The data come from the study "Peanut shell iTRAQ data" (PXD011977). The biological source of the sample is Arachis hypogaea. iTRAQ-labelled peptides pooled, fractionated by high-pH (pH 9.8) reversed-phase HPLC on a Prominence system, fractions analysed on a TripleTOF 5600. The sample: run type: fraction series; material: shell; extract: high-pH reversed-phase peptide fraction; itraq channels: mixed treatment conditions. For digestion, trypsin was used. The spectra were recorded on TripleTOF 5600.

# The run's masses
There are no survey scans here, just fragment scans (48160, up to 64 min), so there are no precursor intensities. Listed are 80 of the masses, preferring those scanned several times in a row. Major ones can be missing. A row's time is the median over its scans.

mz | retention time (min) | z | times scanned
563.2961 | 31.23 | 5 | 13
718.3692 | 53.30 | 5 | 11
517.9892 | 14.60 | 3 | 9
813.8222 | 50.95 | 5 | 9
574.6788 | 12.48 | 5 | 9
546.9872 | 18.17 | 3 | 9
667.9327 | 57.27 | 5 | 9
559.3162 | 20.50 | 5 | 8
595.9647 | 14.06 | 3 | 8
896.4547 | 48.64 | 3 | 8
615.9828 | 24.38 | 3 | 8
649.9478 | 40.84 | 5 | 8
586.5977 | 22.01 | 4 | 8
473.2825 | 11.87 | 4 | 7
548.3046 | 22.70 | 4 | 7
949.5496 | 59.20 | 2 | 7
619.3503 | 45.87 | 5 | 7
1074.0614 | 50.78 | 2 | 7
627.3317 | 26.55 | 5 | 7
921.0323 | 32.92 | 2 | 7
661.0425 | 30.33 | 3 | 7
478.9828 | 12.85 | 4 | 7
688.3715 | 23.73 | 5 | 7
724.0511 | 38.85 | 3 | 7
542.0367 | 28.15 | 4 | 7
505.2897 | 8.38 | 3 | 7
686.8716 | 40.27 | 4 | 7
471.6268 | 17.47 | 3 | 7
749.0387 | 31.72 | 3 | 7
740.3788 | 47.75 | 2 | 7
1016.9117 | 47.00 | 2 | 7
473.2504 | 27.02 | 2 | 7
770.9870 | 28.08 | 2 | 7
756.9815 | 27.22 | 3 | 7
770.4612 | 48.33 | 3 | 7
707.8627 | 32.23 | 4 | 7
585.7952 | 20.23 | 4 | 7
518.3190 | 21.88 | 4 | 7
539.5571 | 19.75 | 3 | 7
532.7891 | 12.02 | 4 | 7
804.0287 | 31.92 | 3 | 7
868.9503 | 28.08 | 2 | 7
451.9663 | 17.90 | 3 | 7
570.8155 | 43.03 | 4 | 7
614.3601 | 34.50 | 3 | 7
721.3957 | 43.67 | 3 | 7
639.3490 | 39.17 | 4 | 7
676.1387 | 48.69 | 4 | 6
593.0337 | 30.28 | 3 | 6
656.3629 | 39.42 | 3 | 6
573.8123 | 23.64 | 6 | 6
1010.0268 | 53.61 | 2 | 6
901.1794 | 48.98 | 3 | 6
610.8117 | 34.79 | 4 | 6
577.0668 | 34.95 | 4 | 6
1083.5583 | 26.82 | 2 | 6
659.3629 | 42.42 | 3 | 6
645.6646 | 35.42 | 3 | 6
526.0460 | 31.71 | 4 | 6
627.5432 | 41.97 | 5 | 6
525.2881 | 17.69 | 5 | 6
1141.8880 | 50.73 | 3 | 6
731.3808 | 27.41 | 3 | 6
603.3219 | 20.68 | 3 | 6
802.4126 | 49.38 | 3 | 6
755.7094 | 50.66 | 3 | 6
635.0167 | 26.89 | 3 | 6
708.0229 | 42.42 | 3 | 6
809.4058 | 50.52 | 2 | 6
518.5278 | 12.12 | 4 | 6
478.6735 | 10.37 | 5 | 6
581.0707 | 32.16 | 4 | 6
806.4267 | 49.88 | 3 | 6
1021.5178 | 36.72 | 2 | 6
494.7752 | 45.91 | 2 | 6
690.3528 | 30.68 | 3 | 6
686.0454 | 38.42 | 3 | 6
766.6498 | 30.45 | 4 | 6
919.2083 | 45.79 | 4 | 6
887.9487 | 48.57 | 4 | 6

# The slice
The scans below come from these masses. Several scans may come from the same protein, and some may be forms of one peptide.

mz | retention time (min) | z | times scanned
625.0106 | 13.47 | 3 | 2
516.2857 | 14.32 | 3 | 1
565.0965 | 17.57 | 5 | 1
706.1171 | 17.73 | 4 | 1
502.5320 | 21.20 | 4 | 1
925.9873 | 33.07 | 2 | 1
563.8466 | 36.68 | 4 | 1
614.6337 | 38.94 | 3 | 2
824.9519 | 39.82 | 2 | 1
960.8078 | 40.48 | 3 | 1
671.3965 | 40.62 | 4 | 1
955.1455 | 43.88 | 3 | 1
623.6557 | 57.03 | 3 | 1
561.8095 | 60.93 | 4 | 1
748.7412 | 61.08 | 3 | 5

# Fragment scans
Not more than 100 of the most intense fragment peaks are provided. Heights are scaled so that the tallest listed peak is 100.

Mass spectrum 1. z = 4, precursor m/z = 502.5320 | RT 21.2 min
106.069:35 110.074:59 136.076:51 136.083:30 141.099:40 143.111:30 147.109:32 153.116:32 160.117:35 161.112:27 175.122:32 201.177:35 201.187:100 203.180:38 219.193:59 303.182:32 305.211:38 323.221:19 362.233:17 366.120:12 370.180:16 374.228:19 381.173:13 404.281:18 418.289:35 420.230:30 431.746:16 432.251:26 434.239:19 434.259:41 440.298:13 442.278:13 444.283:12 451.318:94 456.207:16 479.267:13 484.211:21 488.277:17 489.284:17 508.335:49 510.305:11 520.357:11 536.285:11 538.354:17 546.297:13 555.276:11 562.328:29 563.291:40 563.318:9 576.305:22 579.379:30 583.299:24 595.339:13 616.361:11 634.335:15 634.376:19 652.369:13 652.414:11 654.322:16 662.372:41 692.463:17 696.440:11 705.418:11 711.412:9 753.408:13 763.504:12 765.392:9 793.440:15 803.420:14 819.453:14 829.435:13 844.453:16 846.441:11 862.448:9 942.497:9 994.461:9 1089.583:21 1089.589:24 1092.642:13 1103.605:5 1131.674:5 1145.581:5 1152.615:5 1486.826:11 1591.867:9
Peptide call: [+304.2054]-EEVPEEGAVALAGK[+304.2054]
Confidence: high
Runners-up: nothing close
Source protein: Small-subunit processome Utp12 domain-containing protein (Ahy_A06g028385, A0A445CR25)
Peak assignments: 434.259 -> b1, 451.318 -> y1, 508.335 -> y2, 563.291 -> b2, 579.379 -> y3, 634.376 -> a3, 662.372 -> b3, 692.463 -> y4, 763.504 -> y5, 1145.581 -> b8

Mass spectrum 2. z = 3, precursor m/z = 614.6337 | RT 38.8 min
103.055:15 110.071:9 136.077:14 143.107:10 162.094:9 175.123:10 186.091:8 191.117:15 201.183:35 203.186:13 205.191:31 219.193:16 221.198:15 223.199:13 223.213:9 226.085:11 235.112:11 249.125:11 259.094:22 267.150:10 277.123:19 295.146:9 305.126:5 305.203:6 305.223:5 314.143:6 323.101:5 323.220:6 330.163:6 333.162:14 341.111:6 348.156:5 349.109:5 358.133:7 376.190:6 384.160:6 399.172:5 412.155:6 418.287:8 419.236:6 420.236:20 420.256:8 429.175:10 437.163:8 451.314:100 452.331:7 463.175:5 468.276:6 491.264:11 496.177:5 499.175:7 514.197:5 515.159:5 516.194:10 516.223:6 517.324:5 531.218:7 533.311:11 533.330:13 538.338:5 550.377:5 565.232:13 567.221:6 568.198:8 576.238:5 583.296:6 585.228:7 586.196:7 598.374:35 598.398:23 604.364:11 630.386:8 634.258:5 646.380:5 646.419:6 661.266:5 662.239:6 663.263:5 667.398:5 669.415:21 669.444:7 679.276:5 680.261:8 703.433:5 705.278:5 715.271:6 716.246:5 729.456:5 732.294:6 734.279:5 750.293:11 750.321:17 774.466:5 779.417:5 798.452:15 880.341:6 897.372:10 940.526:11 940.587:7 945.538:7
Peptide call: FSSDQNAFFEAFK[+304.2054]
Confidence: high
Runners-up: nothing close
Source protein: peroxidase (Ahy_A04g020868, A0A445DIV1)
Peak assignments: 235.112 -> b2, 314.143 -> int(QNA), 348.156 -> int(FEA), 358.133 -> int(DQN), 429.175 -> int(DQNA), 437.163 -> b4, 451.314 -> y1, 565.232 -> b5, 598.398 -> y2, 661.266 -> b6-H2O, 662.239 -> b6-NH3, 669.415 -> y3, 679.276 -> b6, 732.294 -> b7-H2O, 750.293 -> b7, 798.452 -> y4, 880.341 -> b8-NH3, 897.372 -> b8, 945.538 -> y5

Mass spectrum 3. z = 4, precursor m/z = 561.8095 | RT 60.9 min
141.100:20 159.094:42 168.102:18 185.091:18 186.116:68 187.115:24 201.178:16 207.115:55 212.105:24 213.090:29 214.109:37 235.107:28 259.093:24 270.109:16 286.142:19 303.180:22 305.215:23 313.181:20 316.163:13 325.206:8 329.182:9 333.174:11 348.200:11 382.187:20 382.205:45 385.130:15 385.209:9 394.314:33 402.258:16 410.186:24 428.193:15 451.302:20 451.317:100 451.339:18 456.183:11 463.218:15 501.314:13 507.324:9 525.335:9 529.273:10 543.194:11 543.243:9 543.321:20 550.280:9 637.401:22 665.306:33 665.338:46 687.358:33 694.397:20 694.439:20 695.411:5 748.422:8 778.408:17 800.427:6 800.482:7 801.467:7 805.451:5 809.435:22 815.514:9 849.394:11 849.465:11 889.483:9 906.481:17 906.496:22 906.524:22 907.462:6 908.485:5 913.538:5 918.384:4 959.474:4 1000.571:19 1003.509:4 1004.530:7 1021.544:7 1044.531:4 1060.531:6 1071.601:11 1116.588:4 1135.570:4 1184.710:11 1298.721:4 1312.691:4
Peptide call: [+304.2054]-MNDIAPNLASLIGEVVGAR
Confidence: fairly high
Runners-up: nothing close
Source protein: Nucleolar protein 56 (Ahy_B05g075329, A0A444Z111)
Peak assignments: 303.180 -> y3, 501.314 -> y5, 665.306 -> b3, 778.408 -> b4, 913.538 -> y9, 1000.571 -> y10, 1060.531 -> b7, 1071.601 -> y11, 1184.710 -> y12, 1298.721 -> y13

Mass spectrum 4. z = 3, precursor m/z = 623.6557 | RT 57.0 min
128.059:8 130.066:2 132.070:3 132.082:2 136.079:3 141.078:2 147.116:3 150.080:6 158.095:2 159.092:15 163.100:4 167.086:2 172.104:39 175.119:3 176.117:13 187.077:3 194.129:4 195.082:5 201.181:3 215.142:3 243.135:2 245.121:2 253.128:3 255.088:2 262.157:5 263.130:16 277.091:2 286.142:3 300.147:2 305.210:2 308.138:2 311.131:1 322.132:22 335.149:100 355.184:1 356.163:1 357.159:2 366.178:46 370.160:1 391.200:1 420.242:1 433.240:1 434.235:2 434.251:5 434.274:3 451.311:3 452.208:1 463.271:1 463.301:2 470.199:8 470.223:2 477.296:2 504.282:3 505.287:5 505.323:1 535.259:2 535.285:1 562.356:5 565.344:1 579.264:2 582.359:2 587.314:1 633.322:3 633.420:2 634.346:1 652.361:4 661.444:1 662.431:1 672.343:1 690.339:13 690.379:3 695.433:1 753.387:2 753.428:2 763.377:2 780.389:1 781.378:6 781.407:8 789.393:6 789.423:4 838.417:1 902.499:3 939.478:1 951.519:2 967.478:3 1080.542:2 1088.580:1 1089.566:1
Peptide call: [+304.2054]-EAFEWLVGEIESR
Confidence: high
Runners-up: nothing close
Source protein: DNA-directed RNA polymerase subunit (Ahy_Scaffold1g107163, A0A444WUU3)
Peak assignments: 158.095 -> y1-NH3, 159.092 -> imm(W), 175.119 -> y1, 245.121 -> y2-NH3, 391.200 -> y3, 434.251 -> b1, 477.296 -> a2, 504.282 -> y4, 505.287 -> b2, 633.322 -> y5, 634.346 -> b3-H2O, 652.361 -> b3, 672.343 -> y6-H2O, 690.339 -> y6, 781.407 -> b4, 789.423 -> y7, 902.499 -> y8, 967.478 -> b5, 1088.580 -> y9

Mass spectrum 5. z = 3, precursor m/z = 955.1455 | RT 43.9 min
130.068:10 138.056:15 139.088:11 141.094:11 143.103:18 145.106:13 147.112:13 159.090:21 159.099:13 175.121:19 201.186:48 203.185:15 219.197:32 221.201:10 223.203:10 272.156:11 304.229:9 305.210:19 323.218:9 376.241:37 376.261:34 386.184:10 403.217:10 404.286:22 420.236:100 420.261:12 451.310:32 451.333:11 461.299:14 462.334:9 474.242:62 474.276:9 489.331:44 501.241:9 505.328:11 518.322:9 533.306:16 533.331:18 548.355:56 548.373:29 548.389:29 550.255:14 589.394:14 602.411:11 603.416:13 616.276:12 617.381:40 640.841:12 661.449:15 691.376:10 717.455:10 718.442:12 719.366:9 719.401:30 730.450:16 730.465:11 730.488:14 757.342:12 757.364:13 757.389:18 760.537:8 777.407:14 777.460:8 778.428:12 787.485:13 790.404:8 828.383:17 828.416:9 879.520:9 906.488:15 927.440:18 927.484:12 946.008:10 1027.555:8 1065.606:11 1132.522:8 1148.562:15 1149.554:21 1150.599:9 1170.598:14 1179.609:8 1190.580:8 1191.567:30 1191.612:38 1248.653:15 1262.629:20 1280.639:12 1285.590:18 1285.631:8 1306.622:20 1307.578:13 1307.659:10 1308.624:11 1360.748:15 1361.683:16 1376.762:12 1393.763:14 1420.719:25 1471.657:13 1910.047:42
Peptide call: [+304.2054]-VGGVIGYDNTLWNGSVVAPADAPMR
Confidence: high
Runners-up: nothing close
Source protein: caffeoyl-CoA O-methyltransferase (Ahy_A10g049222, A0A445B6V5)
Peak assignments: 159.090 -> imm(W), 175.121 -> y1, 305.210 -> cleaved tag, 386.184 -> y3-NH3, 403.217 -> y3, 404.286 -> b1, 461.299 -> b2, 474.242 -> y4, 518.322 -> b3, 589.394 -> a4, 617.381 -> b4, 730.465 -> b5, 757.364 -> y7, 787.485 -> b6, 828.416 -> y8, 927.484 -> y9, 1065.606 -> b8, 1170.598 -> y12, 1179.609 -> b9, 1376.762 -> b11-NH3, 1393.763 -> b11

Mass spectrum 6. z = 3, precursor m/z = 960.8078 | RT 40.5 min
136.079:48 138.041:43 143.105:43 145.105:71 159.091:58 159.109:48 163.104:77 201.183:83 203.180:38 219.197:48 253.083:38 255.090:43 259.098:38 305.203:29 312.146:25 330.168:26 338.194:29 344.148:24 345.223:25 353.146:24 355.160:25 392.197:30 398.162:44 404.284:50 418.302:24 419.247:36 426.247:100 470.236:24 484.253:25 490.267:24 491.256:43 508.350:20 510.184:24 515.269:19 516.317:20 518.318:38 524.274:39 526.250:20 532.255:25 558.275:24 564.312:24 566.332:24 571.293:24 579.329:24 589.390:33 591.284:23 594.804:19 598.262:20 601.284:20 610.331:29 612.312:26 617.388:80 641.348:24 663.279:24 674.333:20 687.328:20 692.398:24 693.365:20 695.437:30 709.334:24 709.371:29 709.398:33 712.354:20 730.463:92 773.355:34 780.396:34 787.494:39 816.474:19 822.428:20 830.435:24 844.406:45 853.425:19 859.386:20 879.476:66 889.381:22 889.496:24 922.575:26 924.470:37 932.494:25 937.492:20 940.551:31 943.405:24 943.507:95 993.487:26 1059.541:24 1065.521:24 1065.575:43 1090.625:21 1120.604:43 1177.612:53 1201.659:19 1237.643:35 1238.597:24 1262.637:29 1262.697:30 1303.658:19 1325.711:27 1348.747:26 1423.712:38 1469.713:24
Peptide call: [+304.2054]-VGGVIGYDNTLWN[+0.9840]GSVVAPADAPM[+15.9949]R
Confidence: low
Runners-up: [+304.2054]-VGGVIGYDN[+0.9840]TLWNGSVVAPADAPM[+15.9949]R [very low]
Source protein: caffeoyl-CoA O-methyltransferase (Ahy_A10g049222, A0A445B6V5), if the peptide is right
Peak assignments (first sequence): 159.091 -> imm(W), 404.284 -> b1, 518.318 -> b3, 589.390 -> a4, 617.388 -> b4, 730.463 -> b5, 773.355 -> y7, 780.396 -> y8-CH4SO, 787.494 -> b6, 844.406 -> y8, 1065.575 -> b8, 1262.637 -> b10-H2O, 1469.713 -> y14-H2O

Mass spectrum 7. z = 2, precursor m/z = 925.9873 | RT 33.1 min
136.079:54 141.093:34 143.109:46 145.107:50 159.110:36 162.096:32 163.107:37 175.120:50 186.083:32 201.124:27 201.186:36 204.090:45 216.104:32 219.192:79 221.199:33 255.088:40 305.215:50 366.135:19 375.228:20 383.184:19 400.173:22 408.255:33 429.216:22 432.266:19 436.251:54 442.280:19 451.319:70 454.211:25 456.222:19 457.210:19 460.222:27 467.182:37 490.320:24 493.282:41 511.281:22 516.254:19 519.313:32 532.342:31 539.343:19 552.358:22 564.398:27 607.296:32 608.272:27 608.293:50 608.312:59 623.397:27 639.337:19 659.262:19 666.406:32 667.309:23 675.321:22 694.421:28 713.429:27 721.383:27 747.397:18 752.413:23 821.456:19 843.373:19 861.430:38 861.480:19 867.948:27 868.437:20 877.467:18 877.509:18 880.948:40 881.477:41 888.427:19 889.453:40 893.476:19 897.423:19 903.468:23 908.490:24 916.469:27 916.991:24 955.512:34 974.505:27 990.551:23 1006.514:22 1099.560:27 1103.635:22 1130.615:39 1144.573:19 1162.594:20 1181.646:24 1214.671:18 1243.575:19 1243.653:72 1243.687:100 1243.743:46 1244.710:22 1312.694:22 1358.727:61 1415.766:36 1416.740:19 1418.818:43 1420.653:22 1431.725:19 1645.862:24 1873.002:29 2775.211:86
Peptide call: [+304.2054]-MGN[+0.9840]IGVLTGTQGEIR
Confidence: high
Runners-up: nothing close
Source protein: peroxidase (Ahy_A04g020868, A0A445DIV1)
Peak assignments: 175.120 -> y1, 408.255 -> a1, 436.251 -> b1, 493.282 -> b2, 608.293 -> b3, 721.383 -> b4, 861.430 -> y8, 877.467 -> b6, 916.991 -> p-H2O++, 990.551 -> b7, 1130.615 -> y11, 1243.687 -> y12, 1358.727 -> y13, 1415.766 -> y14, 1416.740 -> b12-H2O

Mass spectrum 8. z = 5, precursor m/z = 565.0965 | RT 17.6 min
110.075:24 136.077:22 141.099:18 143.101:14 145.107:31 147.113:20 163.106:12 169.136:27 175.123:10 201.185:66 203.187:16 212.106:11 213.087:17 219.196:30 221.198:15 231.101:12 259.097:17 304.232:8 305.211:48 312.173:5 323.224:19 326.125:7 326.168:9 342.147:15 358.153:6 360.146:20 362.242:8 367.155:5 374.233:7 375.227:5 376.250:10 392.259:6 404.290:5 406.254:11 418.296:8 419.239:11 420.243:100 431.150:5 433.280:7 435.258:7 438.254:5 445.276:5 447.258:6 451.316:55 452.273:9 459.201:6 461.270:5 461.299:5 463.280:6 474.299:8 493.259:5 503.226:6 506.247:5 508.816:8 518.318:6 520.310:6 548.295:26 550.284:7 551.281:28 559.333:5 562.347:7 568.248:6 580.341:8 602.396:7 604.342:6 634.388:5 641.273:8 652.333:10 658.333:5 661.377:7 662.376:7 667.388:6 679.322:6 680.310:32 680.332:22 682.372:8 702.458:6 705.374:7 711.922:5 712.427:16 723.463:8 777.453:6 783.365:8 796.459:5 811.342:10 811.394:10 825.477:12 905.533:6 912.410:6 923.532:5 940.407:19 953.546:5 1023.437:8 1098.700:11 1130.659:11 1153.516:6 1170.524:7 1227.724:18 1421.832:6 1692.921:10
Peptide call: [+304.2054]-DMEMETEEVPVEASGK[+304.2054]K[+304.2054]
Confidence: fairly high
Runners-up: nothing close
Source protein: Nucleolar protein 56 (Ahy_B05g075329, A0A444Z111)
Peak assignments: 305.211 -> cleaved tag, 420.243 -> b1, 451.316 -> y1, 551.281 -> b2, 652.333 -> a3, 680.332 -> b3, 712.427 -> y8++, 912.410 -> a5, 940.407 -> b5, 1023.437 -> b6-H2O, 1098.700 -> y5

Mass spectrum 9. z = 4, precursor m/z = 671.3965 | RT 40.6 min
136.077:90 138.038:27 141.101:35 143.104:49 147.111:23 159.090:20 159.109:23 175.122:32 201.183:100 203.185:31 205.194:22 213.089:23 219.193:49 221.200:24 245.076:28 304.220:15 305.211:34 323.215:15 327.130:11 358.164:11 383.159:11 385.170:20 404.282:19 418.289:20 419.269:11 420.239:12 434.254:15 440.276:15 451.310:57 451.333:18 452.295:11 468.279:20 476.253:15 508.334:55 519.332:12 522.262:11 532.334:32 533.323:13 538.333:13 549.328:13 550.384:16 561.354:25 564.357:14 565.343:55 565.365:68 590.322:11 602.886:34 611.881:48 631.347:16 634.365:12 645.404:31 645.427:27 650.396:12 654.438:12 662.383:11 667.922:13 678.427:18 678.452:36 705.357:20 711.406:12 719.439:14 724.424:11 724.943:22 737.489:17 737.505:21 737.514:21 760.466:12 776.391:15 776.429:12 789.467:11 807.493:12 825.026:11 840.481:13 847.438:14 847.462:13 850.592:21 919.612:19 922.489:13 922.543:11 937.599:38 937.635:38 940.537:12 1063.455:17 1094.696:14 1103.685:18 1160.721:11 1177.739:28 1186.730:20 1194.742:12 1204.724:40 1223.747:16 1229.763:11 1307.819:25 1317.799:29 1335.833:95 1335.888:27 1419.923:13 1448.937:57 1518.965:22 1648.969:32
Peptide call: [+304.2054]-K[+304.2054]LSPSTLLAELNEIGGK[+304.2054]
Confidence: high
Runners-up: nothing close
Source protein: argininosuccinate synthase (Ahy_B04g071220, A0A444ZK96)
Peak assignments: 305.211 -> cleaved tag, 451.310 -> y1, 508.334 -> y2, 561.354 -> b5++, 565.365 -> y3, 602.886 -> b6-H2O++, 611.881 -> b6++, 678.452 -> y4, 737.514 -> b1, 789.467 -> y5-H2O, 807.493 -> y5, 850.592 -> b2, 919.612 -> b3-H2O, 937.635 -> b3, 1103.685 -> b5-H2O, 1335.833 -> b7, 1448.937 -> b8, 1648.969 -> y13

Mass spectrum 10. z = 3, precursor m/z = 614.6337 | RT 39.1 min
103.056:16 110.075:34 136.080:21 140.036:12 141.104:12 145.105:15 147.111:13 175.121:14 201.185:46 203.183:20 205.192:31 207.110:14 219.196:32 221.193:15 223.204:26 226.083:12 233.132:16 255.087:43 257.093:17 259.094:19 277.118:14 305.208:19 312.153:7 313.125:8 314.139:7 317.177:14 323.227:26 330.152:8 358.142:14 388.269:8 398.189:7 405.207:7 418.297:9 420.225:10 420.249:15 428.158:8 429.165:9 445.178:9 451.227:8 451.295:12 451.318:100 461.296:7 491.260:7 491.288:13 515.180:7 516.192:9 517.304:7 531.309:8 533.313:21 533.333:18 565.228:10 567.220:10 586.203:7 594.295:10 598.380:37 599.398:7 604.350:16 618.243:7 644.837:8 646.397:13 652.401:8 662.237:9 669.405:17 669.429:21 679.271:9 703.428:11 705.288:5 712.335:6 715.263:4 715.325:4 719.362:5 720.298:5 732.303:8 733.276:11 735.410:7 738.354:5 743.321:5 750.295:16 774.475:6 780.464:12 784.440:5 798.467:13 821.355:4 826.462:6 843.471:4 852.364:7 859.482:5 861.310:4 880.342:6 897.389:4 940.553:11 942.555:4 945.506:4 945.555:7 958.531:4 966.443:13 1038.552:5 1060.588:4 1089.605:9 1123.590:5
Same precursor as scan 2 and at about the same time. Shared peaks include that scan's b5, b6, b7, b8, y1, y3 and y4.
Peptide call: FSSDQNAFFEAFK[+304.2054]
Confidence: high
Runners-up: nothing close
Source protein: peroxidase (Ahy_A04g020868, A0A445DIV1)
Peak assignments: 207.110 -> a2, 451.318 -> y1, 565.228 -> b5, 598.380 -> y2, 652.401 -> y3-NH3, 662.237 -> b6-NH3, 669.429 -> y3, 679.271 -> b6, 732.303 -> b7-H2O, 733.276 -> b7-NH3, 750.295 -> b7, 780.464 -> y4-H2O, 798.467 -> y4, 880.342 -> b8-NH3, 897.389 -> b8

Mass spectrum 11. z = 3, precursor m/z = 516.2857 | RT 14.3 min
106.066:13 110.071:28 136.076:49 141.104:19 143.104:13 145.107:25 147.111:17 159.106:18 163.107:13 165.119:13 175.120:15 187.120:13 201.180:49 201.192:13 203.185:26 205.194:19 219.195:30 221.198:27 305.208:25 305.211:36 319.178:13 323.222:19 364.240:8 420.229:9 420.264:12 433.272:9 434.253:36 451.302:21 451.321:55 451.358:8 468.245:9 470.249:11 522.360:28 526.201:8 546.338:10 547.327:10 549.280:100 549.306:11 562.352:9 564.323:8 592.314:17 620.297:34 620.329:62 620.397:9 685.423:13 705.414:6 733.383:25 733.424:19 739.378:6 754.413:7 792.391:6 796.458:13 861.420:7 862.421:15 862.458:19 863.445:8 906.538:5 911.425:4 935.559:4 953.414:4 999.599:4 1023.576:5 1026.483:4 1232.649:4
Peptide call: [+304.2054]-EDAIEYAK[+304.2054]
Confidence: high
Runners-up: nothing close
Source protein: argininosuccinate synthase (Ahy_B04g071220, A0A444ZK96)
Peak assignments: 136.076 -> imm(Y), 434.253 -> b1, 451.321 -> y1, 522.360 -> y2, 549.280 -> b2, 592.314 -> a3, 620.329 -> b3, 685.423 -> y3, 796.458 -> y4-H2O, 862.458 -> b5

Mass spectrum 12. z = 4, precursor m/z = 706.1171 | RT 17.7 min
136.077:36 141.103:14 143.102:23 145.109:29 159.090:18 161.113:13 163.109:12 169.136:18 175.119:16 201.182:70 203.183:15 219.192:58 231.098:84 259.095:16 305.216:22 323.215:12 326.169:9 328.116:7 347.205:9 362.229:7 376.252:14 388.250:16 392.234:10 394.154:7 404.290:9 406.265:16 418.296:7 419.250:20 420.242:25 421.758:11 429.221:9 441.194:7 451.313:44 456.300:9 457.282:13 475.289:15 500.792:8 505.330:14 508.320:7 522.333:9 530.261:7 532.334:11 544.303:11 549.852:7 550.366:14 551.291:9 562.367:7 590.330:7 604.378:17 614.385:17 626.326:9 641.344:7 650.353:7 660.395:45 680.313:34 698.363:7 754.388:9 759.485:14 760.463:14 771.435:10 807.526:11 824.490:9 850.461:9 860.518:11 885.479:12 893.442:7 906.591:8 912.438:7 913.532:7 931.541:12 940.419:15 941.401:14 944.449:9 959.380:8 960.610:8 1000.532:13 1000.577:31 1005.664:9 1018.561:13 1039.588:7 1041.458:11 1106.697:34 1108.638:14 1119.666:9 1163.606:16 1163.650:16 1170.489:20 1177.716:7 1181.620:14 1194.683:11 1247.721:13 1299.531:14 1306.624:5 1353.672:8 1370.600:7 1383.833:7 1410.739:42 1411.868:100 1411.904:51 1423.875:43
The same neutral mass as scan 8, at another charge and at about the same time. Recurring here: that scan's b1, b5 and y1.
Peptide call: [+304.2054]-DMEMETEEVPVEASGK[+304.2054]K[+304.2054]
Confidence: high
Runners-up: nothing close
Source protein: Nucleolar protein 56 (Ahy_B05g075329, A0A444Z111)
Peak assignments: 420.242 -> b1, 451.313 -> y1, 475.289 -> y8+++, 505.330 -> y4-H2O++, 508.320 -> y9+++, 549.852 -> y5++, 614.385 -> y6++, 680.313 -> b3, 940.419 -> b5, 1041.458 -> b6, 1170.489 -> b7, 1299.531 -> b8, 1423.875 -> y8

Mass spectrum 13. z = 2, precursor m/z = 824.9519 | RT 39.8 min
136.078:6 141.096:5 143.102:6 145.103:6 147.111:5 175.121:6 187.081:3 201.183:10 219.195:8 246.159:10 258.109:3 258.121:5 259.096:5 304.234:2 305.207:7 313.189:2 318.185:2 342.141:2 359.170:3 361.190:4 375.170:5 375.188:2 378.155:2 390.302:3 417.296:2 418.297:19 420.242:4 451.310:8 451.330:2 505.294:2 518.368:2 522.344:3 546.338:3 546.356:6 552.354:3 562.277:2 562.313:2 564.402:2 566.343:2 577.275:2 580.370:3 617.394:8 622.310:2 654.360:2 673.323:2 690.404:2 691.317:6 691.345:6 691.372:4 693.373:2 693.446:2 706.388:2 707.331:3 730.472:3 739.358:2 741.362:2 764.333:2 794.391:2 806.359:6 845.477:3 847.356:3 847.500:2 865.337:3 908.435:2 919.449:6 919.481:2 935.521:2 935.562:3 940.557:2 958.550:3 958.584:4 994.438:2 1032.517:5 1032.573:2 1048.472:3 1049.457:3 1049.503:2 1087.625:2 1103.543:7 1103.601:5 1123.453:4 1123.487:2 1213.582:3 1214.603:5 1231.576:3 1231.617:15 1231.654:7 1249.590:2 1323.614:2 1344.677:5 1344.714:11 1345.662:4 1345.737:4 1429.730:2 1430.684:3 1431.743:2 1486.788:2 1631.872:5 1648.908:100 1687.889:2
Peptide call: [+304.2054]-IQAIIDESVNSR
Confidence: high
Runners-up: nothing close
Source protein: K Homology domain-containing protein (Ahy_A07g037314, A0A445CID4)
Peak assignments: 175.121 -> y1, 313.189 -> int(QAI), 359.170 -> y3-NH3, 390.302 -> a1, 418.297 -> b1, 518.368 -> a2, 546.356 -> b2, 617.394 -> b3, 673.323 -> y6-H2O, 691.345 -> y6, 730.472 -> b4, 806.359 -> y7, 919.449 -> y8, 958.584 -> b6, 1032.517 -> y9, 1087.625 -> b7, 1214.603 -> y11-NH3, 1231.617 -> y11, 1648.908 -> p

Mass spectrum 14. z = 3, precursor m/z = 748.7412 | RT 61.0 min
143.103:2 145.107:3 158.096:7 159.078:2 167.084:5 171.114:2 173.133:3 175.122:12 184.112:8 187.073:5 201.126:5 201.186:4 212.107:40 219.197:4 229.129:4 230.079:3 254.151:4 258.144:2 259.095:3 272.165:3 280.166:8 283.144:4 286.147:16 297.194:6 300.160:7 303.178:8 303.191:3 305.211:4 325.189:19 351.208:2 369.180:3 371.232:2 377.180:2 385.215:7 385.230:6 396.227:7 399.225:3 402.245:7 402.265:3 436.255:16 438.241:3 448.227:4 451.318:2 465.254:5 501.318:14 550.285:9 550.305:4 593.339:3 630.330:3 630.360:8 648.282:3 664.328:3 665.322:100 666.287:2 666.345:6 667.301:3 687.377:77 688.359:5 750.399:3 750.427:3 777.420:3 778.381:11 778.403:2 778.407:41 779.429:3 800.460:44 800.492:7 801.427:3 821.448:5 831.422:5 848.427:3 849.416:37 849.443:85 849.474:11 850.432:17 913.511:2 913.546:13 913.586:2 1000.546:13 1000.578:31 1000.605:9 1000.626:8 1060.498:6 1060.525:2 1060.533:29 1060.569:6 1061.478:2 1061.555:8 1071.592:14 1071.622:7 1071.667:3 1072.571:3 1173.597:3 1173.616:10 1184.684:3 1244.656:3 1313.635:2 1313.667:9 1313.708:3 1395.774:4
The same neutral mass as scan 3, in a different charge state and at about the same time. The peaks in common include scan 3's b4, b7, y3, y5, y9, y10, y11 and y12.
Peptide call: [+304.2054]-MNDIAPNLASLIGEVVGAR
Confidence: high
Runners-up: nothing close
Source protein: Nucleolar protein 56 (Ahy_B05g075329, A0A444Z111)
Peak assignments: 159.078 -> int(AS), 171.114 -> int(IG), 175.122 -> y1, 187.073 -> int(GE), 229.129 -> y2-NH3, 230.079 -> int(ND), 286.147 -> y3-NH3, 303.178 -> y3, 305.211 -> cleaved tag, 325.189 -> int(PNL), 385.215 -> y4-NH3, 396.227 -> int(IAPN), 399.225 -> int(IGEV), 402.245 -> y4, 436.255 -> b1, 501.318 -> y5, 550.305 -> b2, 630.360 -> y6, 665.322 -> b3, 687.377 -> y7, 778.407 -> b4, 800.460 -> y8, 821.448 -> a5, 831.422 -> b5-H2O, 849.443 -> b5, 913.546 -> y9, 1000.578 -> y10, 1060.533 -> b7, 1071.622 -> y11, 1173.616 -> b8, 1184.684 -> y12, 1244.656 -> b9, 1313.667 -> b10-H2O, 1395.774 -> y14

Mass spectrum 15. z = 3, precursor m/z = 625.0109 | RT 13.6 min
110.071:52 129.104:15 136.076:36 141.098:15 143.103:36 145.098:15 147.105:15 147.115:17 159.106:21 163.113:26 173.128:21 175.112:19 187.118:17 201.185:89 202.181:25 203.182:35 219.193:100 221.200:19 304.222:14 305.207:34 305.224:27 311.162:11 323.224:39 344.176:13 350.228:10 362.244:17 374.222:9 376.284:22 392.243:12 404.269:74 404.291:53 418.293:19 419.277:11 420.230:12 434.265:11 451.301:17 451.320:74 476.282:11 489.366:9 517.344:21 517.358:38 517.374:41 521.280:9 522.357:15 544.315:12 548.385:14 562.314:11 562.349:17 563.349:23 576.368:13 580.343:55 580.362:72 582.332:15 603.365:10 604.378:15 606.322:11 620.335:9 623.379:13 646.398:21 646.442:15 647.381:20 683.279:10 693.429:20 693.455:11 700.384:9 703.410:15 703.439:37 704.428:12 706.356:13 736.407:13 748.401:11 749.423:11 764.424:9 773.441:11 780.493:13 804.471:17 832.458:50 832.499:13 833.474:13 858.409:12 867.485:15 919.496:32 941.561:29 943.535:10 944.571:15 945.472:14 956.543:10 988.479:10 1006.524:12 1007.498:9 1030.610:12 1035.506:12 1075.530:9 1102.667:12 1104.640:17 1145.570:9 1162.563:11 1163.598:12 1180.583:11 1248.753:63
Peptide call: [+304.2054]-VIEGESSSSIEK[+304.2054]
Confidence: high
Runners-up: nothing close
Source protein: K Homology domain-containing protein (Ahy_A07g037314, A0A445CID4)
Peak assignments: 305.207 -> cleaved tag, 376.284 -> a1, 404.269 -> b1, 434.265 -> y5++, 451.320 -> y1, 489.366 -> a2, 517.358 -> b2, 521.280 -> y7++, 562.349 -> y2-H2O, 580.362 -> y2, 646.398 -> b3, 693.455 -> y3, 703.439 -> b4, 804.471 -> a5, 832.458 -> b5, 867.485 -> y5, 919.496 -> b6, 1006.524 -> b7, 1075.530 -> b8-H2O, 1162.563 -> b9-H2O, 1180.583 -> b9

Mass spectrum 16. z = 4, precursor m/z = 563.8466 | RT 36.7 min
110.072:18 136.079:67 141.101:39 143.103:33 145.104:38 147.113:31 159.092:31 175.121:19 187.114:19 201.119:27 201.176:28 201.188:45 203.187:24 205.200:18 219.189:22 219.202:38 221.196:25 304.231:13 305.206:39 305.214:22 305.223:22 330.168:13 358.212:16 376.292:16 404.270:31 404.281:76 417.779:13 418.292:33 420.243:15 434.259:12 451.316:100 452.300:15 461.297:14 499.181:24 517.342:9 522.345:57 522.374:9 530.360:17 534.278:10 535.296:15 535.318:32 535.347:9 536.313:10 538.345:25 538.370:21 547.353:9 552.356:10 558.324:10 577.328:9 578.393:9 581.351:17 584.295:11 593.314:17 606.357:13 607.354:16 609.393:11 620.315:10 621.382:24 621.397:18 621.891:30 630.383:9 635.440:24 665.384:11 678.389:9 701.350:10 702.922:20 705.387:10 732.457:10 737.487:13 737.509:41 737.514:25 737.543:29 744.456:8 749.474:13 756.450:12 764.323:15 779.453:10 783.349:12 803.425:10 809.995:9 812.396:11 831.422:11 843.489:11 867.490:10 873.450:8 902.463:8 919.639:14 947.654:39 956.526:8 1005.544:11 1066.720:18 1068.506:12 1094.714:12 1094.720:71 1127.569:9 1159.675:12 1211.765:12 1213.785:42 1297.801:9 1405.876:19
Peptide call: [+304.2054]-K[+304.2054]PLFFYVNLAK[+304.2054]
Confidence: high
Runners-up: nothing close
Source protein: DNA/RNA-binding protein Alba-like domain-containing protein (Ahy_A07g037378, A0A445CIK1)
Peak assignments: 305.214 -> cleaved tag, 417.779 -> b2++, 451.316 -> y1, 522.345 -> y2, 621.397 -> b5++, 635.440 -> y3, 702.922 -> b6++, 732.457 -> y4-NH3, 737.514 -> b1, 749.474 -> y4, 919.639 -> a3, 947.654 -> b3, 1066.720 -> a4, 1094.720 -> b4

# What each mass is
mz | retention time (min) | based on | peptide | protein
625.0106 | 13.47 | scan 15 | [+304.2054]-VIEGESSSSIEK[+304.2054] | K Homology domain-containing protein (A0A445CID4)
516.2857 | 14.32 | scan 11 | [+304.2054]-EDAIEYAK[+304.2054] | argininosuccinate synthase (A0A444ZK96)
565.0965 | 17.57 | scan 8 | [+304.2054]-DMEMETEEVPVEASGK[+304.2054]K[+304.2054] | Nucleolar protein 56 (A0A444Z111)
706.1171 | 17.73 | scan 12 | [+304.2054]-DMEMETEEVPVEASGK[+304.2054]K[+304.2054] | Nucleolar protein 56 (A0A444Z111)
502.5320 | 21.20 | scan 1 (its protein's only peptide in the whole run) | [+304.2054]-EEVPEEGAVALAGK[+304.2054] | Small-subunit processome Utp12 domain-containing protein (A0A445CR25) (rests on one peptide)
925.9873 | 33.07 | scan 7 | [+304.2054]-MGN[+0.9840]IGVLTGTQGEIR | peroxidase (A0A445DIV1)
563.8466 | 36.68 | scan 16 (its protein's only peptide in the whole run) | [+304.2054]-K[+304.2054]PLFFYVNLAK[+304.2054] | DNA/RNA-binding protein Alba-like domain-containing protein (A0A445CIK1) (rests on one peptide)
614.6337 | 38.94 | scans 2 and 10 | FSSDQNAFFEAFK[+304.2054] | peroxidase (A0A445DIV1)
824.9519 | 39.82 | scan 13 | [+304.2054]-IQAIIDESVNSR | K Homology domain-containing protein (A0A445CID4)
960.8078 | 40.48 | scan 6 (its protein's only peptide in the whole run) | [+304.2054]-VGGVIGYDNTLWN[+0.9840]GSVVAPADAPM[+15.9949]R (only a guess) | caffeoyl-CoA O-methyltransferase (A0A445B6V5), if the peptide is right (rests on one peptide)
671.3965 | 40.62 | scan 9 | [+304.2054]-K[+304.2054]LSPSTLLAELNEIGGK[+304.2054] | argininosuccinate synthase (A0A444ZK96)
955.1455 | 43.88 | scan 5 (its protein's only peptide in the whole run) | [+304.2054]-VGGVIGYDNTLWNGSVVAPADAPMR | caffeoyl-CoA O-methyltransferase (A0A445B6V5) (rests on one peptide)
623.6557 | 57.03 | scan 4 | [+304.2054]-EAFEWLVGEIESR | DNA-directed RNA polymerase subunit (A0A444WUU3)
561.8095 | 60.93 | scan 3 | [+304.2054]-MNDIAPNLASLIGEVVGAR | Nucleolar protein 56 (A0A444Z111)
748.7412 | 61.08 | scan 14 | [+304.2054]-MNDIAPNLASLIGEVVGAR | Nucleolar protein 56 (A0A444Z111)

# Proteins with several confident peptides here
- Scans 2, 7 and 10: 2 peptides of peroxidase (Ahy_A04g020868, A0A445DIV1). These scans cover residues 291-303 and 309-323 of its 1189 residues.
- Scans 3, 8, 12 and 14: 2 peptides of Nucleolar protein 56 (Ahy_B05g075329, A0A444Z111). These scans cover residues 310-328 and 506-522 of its 611 residues.
- Scans 9 and 11: 2 peptides of argininosuccinate synthase (Ahy_B04g071220, A0A444ZK96). These scans cover residues 240-247 and 321-337 of its 486 residues.
- Scans 13 and 15: 2 peptides of K Homology domain-containing protein (Ahy_A07g037314, A0A445CID4). These scans cover residues 133-144 and 206-217 of its 508 residues.